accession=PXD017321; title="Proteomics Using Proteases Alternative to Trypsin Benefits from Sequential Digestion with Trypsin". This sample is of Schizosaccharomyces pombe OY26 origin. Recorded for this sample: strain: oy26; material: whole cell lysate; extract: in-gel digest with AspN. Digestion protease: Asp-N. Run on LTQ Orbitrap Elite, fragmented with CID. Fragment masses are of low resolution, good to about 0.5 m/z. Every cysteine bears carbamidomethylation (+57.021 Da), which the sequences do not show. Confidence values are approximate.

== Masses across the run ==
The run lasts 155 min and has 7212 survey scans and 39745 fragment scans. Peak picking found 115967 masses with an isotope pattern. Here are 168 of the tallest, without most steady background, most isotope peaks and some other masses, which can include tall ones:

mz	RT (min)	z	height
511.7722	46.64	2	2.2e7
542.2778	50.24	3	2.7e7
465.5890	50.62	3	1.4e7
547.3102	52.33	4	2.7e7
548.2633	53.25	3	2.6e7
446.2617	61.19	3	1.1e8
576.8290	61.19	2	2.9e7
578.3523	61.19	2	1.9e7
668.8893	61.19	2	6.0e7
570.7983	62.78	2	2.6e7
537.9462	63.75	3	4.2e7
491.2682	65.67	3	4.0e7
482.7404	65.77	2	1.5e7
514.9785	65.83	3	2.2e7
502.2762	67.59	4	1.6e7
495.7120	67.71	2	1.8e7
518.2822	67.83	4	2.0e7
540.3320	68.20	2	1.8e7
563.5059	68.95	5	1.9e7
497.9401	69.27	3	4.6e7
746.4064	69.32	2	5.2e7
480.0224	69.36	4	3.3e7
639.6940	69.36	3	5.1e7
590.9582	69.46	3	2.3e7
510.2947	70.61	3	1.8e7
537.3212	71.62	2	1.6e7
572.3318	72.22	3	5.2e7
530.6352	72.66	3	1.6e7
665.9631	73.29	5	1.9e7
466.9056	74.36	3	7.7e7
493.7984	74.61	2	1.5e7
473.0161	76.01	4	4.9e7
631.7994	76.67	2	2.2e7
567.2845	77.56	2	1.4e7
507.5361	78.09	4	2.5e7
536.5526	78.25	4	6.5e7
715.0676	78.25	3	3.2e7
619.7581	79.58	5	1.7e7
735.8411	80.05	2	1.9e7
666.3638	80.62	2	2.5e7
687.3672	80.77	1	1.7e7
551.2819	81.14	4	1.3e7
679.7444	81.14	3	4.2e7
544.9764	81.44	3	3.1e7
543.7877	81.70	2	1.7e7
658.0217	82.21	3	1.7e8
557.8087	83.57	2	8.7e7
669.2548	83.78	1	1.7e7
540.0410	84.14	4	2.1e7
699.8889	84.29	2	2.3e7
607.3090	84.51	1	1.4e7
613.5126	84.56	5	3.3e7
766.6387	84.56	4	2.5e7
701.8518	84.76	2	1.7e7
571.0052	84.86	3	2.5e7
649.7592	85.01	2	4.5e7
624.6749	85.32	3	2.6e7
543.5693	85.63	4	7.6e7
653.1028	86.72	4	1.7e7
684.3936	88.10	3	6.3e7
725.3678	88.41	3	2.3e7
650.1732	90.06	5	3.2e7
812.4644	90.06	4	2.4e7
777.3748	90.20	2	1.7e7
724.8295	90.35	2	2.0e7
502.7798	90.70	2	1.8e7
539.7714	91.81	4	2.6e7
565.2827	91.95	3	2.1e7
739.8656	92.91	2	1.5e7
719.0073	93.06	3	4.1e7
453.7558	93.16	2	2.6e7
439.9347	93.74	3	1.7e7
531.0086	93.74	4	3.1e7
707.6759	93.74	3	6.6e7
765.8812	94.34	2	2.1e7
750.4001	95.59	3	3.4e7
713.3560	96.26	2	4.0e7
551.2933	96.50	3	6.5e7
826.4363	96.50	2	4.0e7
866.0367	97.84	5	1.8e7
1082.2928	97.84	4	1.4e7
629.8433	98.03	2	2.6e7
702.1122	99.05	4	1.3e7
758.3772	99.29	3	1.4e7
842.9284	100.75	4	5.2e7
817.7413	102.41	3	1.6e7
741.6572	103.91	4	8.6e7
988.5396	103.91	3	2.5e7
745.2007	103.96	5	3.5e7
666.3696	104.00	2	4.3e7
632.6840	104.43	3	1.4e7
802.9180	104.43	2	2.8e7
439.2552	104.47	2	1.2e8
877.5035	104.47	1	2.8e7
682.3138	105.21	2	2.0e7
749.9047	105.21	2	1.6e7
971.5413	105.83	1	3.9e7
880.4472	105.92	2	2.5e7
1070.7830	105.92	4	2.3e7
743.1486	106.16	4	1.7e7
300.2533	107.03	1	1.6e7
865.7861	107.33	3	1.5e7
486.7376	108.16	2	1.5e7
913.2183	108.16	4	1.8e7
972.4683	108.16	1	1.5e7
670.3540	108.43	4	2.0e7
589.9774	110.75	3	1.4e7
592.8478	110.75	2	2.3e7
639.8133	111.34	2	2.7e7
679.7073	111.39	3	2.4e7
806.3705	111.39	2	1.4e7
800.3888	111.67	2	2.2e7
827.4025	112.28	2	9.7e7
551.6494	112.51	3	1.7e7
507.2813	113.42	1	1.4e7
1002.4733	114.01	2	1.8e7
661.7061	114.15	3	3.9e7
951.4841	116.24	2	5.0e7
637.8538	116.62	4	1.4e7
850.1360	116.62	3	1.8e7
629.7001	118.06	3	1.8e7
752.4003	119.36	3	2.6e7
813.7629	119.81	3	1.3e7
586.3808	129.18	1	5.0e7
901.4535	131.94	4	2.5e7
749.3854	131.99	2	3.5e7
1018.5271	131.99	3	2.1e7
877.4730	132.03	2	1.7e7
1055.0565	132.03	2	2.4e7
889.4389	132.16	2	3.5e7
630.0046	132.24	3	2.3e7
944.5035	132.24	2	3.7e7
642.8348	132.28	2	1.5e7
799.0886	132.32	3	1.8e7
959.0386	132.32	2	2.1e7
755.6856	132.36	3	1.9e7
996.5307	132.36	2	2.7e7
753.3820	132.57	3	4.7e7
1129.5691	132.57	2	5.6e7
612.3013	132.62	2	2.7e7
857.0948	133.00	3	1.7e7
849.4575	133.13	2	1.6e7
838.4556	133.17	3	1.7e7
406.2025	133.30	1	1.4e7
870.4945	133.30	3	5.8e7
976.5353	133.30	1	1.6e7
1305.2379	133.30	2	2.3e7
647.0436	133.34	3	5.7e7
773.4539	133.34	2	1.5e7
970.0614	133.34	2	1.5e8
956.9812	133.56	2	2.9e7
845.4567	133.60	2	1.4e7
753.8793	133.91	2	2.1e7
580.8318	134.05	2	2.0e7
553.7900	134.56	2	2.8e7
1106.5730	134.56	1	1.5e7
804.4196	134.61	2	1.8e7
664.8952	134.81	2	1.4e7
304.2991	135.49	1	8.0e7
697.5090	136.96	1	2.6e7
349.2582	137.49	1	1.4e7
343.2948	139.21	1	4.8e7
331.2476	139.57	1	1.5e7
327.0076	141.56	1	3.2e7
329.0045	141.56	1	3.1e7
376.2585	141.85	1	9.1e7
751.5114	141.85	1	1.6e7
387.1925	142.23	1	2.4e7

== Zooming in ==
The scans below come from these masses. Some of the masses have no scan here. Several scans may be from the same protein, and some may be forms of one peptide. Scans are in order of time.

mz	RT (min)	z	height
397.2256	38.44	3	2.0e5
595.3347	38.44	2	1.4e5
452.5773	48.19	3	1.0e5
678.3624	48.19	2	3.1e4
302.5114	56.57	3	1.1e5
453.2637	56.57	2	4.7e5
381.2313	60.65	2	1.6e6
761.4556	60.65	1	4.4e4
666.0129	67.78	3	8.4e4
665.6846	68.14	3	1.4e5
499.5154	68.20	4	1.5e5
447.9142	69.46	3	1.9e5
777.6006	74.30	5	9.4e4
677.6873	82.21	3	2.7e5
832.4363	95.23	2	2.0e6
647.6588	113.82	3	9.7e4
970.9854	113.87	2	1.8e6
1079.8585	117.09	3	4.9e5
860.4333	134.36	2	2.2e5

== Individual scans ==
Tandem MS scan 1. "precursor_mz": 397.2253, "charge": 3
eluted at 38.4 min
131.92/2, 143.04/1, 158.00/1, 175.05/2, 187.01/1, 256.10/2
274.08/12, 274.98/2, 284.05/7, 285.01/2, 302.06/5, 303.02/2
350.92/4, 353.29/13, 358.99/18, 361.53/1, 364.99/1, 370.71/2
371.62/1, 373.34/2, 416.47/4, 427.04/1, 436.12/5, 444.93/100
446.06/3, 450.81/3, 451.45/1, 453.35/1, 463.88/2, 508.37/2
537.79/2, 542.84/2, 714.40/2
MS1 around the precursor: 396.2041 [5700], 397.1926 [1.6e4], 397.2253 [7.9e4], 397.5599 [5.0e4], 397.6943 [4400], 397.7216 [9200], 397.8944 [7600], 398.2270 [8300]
Match: DWGMIKRKR - 99%
Protein: Glutathione reductase (pgr1, P78965)
Fragment assignments: y1 = 175.05; a2 = 274.08; b2-H2O = 284.05; y5(2+) = 350.92; y8-NH3(3+) = 353.29; b3 = 358.99; y6(2+) = 416.47; y7(2+) = 444.93

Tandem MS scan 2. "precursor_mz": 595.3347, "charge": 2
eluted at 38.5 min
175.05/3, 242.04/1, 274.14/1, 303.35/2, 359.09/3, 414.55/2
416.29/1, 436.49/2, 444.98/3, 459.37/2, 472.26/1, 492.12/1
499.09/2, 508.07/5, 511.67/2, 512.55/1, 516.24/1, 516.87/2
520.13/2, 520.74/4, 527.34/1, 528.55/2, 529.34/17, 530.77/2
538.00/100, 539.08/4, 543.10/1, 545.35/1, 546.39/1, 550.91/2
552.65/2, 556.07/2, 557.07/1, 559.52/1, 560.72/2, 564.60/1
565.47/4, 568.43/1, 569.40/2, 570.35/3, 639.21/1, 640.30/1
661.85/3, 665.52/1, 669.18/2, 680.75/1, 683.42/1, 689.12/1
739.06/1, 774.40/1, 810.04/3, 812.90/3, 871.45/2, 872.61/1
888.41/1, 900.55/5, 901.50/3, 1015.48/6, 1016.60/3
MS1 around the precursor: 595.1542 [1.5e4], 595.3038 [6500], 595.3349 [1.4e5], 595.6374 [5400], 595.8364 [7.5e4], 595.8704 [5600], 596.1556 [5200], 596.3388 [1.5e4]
Same neutral mass as scan 1, in a different charge state and at about the same time. The peaks in common include that scan's b3, y1 and y7(2+).
Match: DWGMIKRKR - 99%
Protein: Glutathione reductase (pgr1, P78965)
Fragment assignments: y1 = 175.05; y2 = 303.35; b3 = 359.09; y7(2+) = 444.98; y8(2+) = 538.00; y4-NH3 = 570.35; b8 = 1015.48; b8 13C = 1016.60

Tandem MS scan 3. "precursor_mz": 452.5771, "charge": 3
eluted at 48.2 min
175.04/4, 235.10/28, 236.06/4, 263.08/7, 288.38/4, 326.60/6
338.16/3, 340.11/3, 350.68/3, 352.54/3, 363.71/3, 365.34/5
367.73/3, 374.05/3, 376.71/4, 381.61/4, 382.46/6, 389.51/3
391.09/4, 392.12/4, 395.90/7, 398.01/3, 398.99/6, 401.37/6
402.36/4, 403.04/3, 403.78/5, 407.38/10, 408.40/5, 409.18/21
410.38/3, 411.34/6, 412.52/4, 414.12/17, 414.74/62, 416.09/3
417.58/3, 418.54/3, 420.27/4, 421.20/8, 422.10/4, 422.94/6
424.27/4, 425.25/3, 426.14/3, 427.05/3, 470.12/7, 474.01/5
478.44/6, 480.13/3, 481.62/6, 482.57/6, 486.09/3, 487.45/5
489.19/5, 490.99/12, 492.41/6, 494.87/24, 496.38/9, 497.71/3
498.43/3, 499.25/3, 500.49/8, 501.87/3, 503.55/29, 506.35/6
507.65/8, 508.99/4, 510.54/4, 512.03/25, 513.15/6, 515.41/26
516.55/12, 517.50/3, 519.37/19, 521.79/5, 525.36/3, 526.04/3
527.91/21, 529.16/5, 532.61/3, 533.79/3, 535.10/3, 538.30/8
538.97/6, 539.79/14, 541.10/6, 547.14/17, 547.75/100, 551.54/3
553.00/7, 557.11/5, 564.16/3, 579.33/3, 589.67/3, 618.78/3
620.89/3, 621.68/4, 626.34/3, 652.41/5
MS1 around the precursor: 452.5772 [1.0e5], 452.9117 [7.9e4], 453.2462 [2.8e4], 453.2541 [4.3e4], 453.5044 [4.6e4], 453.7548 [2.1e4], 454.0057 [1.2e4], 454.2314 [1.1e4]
Match: DFAKNQHNLRL - 99%
Protein: Hercynylcysteine sulfoxide lyase (egt2, O94431)
Fragment assignments: a2 = 235.10; b2 = 263.08; b10(3+) = 409.18; y8(2+) = 512.03; y4 = 515.41; y4 13C = 516.55; y9(2+) = 547.75; y5 = 652.41

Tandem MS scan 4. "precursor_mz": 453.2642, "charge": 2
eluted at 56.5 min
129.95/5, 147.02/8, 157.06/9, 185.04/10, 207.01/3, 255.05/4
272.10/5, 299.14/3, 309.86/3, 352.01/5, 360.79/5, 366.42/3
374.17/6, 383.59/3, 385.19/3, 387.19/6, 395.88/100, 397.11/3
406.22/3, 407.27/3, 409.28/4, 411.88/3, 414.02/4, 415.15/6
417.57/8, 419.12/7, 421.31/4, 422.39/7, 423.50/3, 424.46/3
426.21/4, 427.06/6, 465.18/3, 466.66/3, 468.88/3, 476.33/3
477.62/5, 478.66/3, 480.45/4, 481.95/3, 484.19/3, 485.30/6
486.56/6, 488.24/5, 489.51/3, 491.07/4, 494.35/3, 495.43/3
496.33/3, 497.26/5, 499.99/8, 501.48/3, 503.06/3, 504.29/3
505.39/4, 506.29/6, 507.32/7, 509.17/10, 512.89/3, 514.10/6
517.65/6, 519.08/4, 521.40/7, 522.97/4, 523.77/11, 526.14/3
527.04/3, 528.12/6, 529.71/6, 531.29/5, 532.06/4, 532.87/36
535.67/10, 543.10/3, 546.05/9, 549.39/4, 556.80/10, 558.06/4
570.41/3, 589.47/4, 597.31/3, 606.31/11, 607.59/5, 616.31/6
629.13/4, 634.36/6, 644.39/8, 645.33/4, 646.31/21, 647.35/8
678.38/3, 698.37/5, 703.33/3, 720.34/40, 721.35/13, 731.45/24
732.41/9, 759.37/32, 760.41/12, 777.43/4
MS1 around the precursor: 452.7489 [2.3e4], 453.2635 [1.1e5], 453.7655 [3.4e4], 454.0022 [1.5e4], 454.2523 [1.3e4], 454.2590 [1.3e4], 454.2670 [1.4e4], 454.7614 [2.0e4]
Match: DRLFGGIK - 99%
Protein: Glutathione reductase (pgr1, P78965)
Fragment assignments: y1 = 147.02; b2-NH3 = 255.05; b2 = 272.10; y4 = 374.17; b3 = 385.19; y7(2+) = 395.88; y6 = 634.36; b6 = 646.31; b6 13C = 647.35; a7 = 731.45; b7 = 759.37; b7 13C = 760.41

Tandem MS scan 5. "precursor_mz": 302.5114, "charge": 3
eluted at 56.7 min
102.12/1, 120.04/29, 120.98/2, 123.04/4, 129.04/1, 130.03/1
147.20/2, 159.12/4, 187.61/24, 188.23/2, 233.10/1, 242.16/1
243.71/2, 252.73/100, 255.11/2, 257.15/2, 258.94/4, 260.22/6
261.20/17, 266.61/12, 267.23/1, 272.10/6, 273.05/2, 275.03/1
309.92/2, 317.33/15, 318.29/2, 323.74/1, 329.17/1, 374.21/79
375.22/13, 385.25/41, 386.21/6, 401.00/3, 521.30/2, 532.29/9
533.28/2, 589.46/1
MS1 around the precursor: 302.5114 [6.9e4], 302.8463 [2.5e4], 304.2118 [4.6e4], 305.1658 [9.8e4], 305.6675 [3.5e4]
Same neutral mass as scan 4, in a different charge state and at about the same time. Shared peaks include scan 4's b2, b3, y1 and y4.
Match: DRLFGGIK - 99%
Protein: Glutathione reductase (pgr1, P78965)
Fragment assignments: imm F = 120.04; y1 = 147.20; y3(2+) = 159.12; y4(2+) = 187.61; y2 = 260.22; y5(2+) = 261.20; b4(2+) = 266.61; b2 = 272.10; y3 = 317.33; y4 = 374.21; y4 13C = 375.22; b3 = 385.25; b3 13C = 386.21; y5 = 521.30; b4 = 532.29; b4 13C = 533.28

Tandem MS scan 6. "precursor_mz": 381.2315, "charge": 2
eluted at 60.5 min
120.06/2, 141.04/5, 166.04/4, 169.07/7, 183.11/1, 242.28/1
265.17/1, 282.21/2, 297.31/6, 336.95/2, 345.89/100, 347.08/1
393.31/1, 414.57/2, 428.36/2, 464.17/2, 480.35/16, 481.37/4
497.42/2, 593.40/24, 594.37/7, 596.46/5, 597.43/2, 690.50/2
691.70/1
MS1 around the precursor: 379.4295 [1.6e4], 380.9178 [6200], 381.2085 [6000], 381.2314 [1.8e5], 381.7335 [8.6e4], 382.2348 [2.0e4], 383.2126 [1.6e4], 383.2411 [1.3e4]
Match: APISKVF - 99%
Protein: Glutathione reductase (pgr1, P78965)
Fragment assignments: a2 = 141.04; y1 = 166.04; b2 = 169.07; b3 = 282.21; y5(2+) = 297.31; y6-H2O(2+) = 336.95; y6(2+) = 345.89; y3 = 393.31; y4 = 480.35; y4 13C = 481.37; y5 = 593.40; y5 13C = 594.37; b6 = 596.46; b6 13C = 597.43; y6 = 690.50

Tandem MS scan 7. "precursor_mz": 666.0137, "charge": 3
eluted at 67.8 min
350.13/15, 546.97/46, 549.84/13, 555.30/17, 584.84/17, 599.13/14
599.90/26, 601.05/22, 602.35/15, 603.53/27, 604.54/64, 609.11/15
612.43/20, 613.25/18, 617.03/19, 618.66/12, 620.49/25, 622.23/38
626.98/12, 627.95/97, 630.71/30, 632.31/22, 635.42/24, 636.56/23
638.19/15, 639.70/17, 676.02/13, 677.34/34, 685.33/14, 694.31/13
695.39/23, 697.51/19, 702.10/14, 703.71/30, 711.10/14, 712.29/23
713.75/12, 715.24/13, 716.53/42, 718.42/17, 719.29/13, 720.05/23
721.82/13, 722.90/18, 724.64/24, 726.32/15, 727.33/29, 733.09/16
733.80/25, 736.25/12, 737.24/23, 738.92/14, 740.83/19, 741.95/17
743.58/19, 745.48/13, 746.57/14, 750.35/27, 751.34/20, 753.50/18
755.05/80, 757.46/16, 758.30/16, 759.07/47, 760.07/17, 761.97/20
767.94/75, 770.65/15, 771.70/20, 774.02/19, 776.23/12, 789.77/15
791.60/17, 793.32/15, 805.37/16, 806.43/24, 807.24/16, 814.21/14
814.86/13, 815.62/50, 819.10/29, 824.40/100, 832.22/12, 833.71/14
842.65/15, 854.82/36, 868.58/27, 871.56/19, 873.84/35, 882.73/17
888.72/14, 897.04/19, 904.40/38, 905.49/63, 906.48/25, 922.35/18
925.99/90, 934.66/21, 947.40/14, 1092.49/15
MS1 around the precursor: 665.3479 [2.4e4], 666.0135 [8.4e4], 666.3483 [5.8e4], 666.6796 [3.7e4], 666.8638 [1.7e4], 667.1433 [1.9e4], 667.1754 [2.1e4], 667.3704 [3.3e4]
Match: DAYIGRLN(deam)GIYERNVNK - 90%
Protein: Glutathione reductase (pgr1, P78965)
Fragment assignments: b3 = 350.13; y9(2+) = 546.97; y10(2+) = 604.54; y16(3+) = 627.95; y12(2+) = 738.92; b13(2+) = 761.97; b14(2+) = 819.10; y14(2+) = 824.40; b15(2+) = 868.58; b8 = 904.40; y15(2+) = 905.49; y7 = 922.35; y9 = 1092.49

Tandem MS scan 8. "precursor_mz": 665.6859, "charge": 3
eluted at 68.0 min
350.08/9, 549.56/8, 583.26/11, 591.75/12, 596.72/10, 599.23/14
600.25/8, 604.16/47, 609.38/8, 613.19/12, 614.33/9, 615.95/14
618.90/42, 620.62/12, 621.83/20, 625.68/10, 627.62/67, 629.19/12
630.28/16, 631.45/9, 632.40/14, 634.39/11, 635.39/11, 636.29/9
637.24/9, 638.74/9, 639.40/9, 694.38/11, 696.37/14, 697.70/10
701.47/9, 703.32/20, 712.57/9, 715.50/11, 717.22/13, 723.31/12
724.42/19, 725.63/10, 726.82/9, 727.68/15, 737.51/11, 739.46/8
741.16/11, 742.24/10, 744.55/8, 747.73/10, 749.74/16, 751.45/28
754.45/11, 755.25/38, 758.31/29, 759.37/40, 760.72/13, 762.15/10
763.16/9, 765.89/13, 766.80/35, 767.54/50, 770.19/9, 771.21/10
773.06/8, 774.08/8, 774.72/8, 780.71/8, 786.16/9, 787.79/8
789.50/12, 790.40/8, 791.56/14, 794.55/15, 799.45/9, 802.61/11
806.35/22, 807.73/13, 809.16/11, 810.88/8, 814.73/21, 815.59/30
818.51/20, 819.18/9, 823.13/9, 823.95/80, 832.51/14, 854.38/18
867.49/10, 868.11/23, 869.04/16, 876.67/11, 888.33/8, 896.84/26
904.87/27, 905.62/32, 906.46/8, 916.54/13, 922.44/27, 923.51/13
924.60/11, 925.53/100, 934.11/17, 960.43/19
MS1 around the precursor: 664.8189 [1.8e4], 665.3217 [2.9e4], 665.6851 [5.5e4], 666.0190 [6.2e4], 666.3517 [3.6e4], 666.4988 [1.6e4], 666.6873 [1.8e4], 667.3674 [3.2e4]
Against scan 7, the neutral mass is about 0.98 Da lighter. The peaks in common include that scan's b3, b15(2+), y7, y10(2+), y14(2+) and y16(3+).
Match: DAYIGRLNGIYERNVNK - 99%
Protein: Glutathione reductase (pgr1, P78965)
Fragment assignments: b3 = 350.08; y10(2+) = 604.16; b11(2+) = 618.90; y16(3+) = 627.62; y5 = 630.28; y5 13C = 631.45; y6 = 759.37; y13(2+) = 766.80; b7 = 789.50; b14(2+) = 818.51; y14(2+) = 823.95; b15(2+) = 868.11; y7 = 922.44; y7 13C = 923.51; b9 = 960.43

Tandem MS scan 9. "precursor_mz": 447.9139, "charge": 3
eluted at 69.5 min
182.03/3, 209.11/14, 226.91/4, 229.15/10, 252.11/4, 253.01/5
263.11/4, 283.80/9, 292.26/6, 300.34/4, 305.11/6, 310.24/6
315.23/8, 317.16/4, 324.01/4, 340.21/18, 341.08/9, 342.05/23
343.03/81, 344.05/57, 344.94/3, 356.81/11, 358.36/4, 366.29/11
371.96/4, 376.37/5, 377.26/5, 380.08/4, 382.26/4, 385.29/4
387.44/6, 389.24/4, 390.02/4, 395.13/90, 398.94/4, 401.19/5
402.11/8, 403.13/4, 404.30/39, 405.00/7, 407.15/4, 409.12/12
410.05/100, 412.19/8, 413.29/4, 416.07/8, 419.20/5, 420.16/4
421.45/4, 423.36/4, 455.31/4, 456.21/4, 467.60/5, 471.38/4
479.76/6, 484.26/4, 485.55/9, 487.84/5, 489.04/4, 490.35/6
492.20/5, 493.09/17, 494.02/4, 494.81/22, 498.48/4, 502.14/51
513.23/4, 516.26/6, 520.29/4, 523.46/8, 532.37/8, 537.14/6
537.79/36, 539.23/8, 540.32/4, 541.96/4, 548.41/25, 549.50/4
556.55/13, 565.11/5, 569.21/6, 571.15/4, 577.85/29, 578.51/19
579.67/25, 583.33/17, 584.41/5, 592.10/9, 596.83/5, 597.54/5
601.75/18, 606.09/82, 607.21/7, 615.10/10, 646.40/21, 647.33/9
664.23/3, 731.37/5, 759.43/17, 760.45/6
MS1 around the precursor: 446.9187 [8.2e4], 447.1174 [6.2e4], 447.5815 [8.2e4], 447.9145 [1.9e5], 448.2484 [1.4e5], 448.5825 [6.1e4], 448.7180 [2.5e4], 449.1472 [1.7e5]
Against scan 4, this peptide measures about 436.21 Da heavier. The peaks in common include that scan's b3, b6 and b7. Shifted by that mass: scan 4's y1 to 583.33 (y5 here).
Match: DRLFGGIKDAHL - 99%
Protein: Glutathione reductase (pgr1, P78965)
Fragment assignments: y3 = 340.21; b3 = 385.29; b11(3+) = 404.30; y11(3+) = 410.05; y4 = 455.31; b9(2+) = 502.14; b4 = 532.37; y5 = 583.33; y5 13C = 584.41; b11(2+) = 606.09; b6 = 646.40; b6 13C = 647.33; b7 = 759.43; b7 13C = 760.45

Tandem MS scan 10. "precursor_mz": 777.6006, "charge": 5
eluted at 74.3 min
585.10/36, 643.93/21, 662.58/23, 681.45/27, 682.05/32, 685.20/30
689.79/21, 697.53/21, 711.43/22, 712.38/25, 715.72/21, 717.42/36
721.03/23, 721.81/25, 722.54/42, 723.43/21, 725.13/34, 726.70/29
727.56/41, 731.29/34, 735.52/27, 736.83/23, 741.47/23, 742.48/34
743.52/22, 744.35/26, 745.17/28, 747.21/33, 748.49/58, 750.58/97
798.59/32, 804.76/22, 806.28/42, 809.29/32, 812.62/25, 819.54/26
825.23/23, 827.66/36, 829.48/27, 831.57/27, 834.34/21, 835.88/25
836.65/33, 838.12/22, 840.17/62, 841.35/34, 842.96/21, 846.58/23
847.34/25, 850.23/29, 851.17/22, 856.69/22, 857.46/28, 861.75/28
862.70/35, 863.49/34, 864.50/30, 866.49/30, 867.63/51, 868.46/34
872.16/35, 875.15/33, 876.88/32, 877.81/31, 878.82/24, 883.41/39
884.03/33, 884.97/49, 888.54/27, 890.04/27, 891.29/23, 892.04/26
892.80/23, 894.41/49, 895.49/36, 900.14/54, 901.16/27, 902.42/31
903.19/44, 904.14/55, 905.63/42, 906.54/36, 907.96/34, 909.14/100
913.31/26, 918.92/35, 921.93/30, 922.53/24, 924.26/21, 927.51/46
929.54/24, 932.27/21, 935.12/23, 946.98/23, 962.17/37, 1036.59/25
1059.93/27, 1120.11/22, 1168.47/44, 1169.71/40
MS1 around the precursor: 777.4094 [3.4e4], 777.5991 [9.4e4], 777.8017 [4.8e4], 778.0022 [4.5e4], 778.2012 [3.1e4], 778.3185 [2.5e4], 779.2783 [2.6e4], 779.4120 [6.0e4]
Match: DHFQHIGINVHTNSLEFKKVEKLPSGELCIHQQ at M+1 - 90%
Protein: Glutathione reductase (pgr1, P78965)
Fragment assignments: y5 = 685.20; y6 = 798.59; b16(2+) = 921.93; y7 = 927.51; y10 = 1168.47

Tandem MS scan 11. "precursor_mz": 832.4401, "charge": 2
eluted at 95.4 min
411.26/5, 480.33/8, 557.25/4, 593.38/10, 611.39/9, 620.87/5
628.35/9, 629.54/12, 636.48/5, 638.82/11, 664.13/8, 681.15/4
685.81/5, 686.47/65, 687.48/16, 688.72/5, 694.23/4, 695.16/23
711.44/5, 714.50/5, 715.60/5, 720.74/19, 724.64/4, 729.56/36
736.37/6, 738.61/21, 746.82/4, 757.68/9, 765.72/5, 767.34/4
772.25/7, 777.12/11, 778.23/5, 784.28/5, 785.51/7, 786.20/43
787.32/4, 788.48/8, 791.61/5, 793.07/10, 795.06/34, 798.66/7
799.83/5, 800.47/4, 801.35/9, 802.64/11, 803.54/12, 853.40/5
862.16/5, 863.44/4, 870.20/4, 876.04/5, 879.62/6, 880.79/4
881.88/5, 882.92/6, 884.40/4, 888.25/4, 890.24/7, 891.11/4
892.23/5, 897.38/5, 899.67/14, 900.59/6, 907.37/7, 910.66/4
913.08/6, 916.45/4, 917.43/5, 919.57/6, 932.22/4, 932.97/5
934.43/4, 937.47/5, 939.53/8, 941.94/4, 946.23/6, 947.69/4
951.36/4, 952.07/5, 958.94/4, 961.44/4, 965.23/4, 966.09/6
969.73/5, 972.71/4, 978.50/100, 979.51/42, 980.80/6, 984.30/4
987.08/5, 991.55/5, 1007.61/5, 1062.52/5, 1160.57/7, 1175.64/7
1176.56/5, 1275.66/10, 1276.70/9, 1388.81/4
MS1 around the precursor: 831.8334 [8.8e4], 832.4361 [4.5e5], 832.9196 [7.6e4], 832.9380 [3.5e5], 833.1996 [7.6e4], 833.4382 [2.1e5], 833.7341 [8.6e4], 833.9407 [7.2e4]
Match: DTYQRTNVPTVLSLG - 99%
Protein: Glutathione reductase (pgr1, P78965)
Fragment assignments: a4 = 480.33; y7 = 686.47; y7 13C = 687.48; b12(2+) = 695.16; b13-H2O(2+) = 729.56; b13(2+) = 738.61; y8 = 785.51; b14(2+) = 795.06; y9 = 899.67; y9 13C = 900.59; b8-NH3 = 961.44; b8 = 978.50; b8 13C = 979.51; b11 = 1275.66; b11 13C = 1276.70; b12 = 1388.81

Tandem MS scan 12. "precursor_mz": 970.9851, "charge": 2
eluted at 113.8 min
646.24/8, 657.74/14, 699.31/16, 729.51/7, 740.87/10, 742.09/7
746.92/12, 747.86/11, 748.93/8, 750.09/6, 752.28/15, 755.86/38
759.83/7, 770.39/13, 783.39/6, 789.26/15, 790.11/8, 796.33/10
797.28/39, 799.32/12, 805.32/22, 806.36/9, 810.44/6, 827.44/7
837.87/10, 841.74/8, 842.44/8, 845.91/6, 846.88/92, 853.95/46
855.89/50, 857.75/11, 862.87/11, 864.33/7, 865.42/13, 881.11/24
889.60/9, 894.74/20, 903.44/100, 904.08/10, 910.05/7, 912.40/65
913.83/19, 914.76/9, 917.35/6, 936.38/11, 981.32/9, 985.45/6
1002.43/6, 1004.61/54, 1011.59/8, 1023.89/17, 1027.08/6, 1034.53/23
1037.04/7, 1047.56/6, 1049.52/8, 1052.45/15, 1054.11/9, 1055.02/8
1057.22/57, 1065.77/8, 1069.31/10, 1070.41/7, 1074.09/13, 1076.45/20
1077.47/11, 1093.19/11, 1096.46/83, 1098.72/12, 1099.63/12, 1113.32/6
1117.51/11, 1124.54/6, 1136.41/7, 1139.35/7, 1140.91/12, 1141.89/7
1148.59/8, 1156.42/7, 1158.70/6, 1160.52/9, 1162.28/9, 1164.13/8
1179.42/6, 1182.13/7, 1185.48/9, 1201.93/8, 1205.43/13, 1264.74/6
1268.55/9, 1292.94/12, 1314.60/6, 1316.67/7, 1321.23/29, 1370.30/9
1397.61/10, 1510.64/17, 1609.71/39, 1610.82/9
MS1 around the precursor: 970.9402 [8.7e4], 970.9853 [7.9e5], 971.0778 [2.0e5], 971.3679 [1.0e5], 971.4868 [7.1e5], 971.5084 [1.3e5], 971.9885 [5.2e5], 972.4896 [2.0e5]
Match: DSCVAIHPTSAEELVTLV - 95%; else DSCVAIHPTASEELVTLV - 5%
These differ by one swap of neighbours.
Protein: Glutathione reductase (pgr1, P78965)
Fragment assignments (top candidate): b6 = 646.24; b14(2+) = 755.86; b7 = 783.39; b16(2+) = 855.89; b17(2+) = 912.40; b9 = 981.32; b11 = 1139.35; y11 = 1158.70; b12 = 1268.55; b13 = 1397.61; b14 = 1510.64; b15 = 1609.71; b15 13C = 1610.82

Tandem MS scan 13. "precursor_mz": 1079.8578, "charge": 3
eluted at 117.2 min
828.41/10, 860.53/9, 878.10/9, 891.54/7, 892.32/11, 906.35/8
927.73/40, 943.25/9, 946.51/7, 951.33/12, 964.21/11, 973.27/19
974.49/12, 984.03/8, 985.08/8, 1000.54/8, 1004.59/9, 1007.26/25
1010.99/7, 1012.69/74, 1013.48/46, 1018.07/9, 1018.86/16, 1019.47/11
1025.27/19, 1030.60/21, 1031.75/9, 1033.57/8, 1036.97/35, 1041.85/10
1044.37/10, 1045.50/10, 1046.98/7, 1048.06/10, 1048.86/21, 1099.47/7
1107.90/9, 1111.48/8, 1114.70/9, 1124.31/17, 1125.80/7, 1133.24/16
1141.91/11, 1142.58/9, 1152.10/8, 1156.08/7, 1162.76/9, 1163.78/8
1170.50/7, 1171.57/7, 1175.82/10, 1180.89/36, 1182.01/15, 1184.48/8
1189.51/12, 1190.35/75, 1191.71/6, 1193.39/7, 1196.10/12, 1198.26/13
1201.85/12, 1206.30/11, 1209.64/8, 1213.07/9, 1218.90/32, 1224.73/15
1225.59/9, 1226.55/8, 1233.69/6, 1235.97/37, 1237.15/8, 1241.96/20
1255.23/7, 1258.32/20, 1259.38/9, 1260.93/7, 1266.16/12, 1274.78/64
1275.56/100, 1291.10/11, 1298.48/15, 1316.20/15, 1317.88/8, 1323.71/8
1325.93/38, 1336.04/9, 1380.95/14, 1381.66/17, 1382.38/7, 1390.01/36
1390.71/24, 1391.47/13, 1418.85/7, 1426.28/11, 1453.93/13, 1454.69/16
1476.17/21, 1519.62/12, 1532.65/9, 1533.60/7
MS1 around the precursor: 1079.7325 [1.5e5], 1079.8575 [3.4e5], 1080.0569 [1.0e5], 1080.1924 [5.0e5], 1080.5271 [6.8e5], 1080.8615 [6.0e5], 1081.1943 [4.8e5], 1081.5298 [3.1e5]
Match: DAHLDYEEVPSVVFAHPEAGTIGLTEQEAI - 90%
Protein: Glutathione reductase (pgr1, P78965)
Fragment assignments: y8 = 860.53; y17(2+) = 892.32; b8 or y9 = 973.27; b28(3+) = 1012.69; y22(2+) or b21(2+) = 1133.24; y12-H2O = 1184.48; b22(2+) = 1189.51; b24(2+) = 1274.78; b26(2+) = 1390.01; b27(2+) = 1453.93; b13 = 1454.69

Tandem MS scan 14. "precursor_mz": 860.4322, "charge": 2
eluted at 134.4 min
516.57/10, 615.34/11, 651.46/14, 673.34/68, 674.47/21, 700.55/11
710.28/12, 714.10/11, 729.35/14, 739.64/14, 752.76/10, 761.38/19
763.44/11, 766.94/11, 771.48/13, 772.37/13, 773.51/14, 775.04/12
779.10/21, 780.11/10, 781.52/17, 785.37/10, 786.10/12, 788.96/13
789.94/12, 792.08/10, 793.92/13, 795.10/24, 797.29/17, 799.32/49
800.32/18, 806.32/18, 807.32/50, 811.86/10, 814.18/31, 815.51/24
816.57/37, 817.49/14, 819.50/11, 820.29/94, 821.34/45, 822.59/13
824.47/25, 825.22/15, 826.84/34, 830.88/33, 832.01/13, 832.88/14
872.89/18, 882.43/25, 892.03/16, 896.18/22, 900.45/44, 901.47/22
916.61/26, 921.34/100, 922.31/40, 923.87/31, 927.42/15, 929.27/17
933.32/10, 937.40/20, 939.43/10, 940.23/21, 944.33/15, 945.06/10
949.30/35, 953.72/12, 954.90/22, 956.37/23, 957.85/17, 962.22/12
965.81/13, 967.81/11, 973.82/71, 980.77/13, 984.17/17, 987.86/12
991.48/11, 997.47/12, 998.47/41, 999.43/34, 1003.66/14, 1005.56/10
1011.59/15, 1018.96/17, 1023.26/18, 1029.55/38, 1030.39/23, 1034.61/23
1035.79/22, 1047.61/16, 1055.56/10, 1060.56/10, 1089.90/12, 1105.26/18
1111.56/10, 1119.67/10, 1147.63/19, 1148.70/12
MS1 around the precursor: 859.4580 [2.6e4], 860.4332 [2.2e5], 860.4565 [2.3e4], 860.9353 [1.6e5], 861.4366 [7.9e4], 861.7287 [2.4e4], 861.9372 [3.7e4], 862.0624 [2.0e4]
Match: DGISTVLLTFPWEQN - 65%
Protein: Hercynylcysteine sulfoxide lyase (egt2, O94431), if the peptide is right
Fragment assignments: y5 = 673.34; y5 13C = 674.47; b8 = 799.32; b8 13C = 800.32; y6 = 820.29; y6 13C = 821.34; b9-H2O = 882.43; b9 = 900.45; b9 13C = 901.47; y7 = 921.34; y7 13C = 922.31; b10-H2O = 1029.55; b10-H2O 13C = 1030.39; b10 = 1047.61; y9 = 1147.63; y9 13C = 1148.70

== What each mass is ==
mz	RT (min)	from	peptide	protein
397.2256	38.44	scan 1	DWGMIKRKR	pgr1
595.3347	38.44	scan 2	DWGMIKRKR	pgr1
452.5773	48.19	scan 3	DFAKNQHNLRL	egt2
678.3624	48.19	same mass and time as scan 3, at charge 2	DFAKNQHNLRL	egt2
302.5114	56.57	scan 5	DRLFGGIK	pgr1
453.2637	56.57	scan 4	DRLFGGIK	pgr1
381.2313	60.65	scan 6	APISKVF	pgr1
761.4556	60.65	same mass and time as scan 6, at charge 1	APISKVF	pgr1
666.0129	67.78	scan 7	DAYIGRLN(deam)GIYERNVNK	pgr1
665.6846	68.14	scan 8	DAYIGRLNGIYERNVNK	pgr1
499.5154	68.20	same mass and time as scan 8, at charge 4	DAYIGRLNGIYERNVNK	pgr1
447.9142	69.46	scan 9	DRLFGGIKDAHL	pgr1
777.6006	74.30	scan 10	DHFQHIGINVHTNSLEFKKVEKLPSGELCIHQQ at M+1	pgr1
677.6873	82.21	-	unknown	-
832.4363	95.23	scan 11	DTYQRTNVPTVLSLG	pgr1
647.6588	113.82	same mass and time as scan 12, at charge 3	DSCVAIHPTSAEELVTLV	pgr1
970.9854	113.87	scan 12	DSCVAIHPTSAEELVTLV	pgr1
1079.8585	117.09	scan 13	DAHLDYEEVPSVVFAHPEAGTIGLTEQEAI	pgr1
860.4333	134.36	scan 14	DGISTVLLTFPWEQN (uncertain)	egt2, if the peptide is right

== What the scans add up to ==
- Scans 1, 2, 4, 5, 6, 7, 8, 9, 10, 11, 12 and 13: 9 peptides of Glutathione reductase (pgr1, P78965). These scans cover residues 2-8, 84-109, 227-259, 300-314, 335-372 and 447-464 of its 464 residues.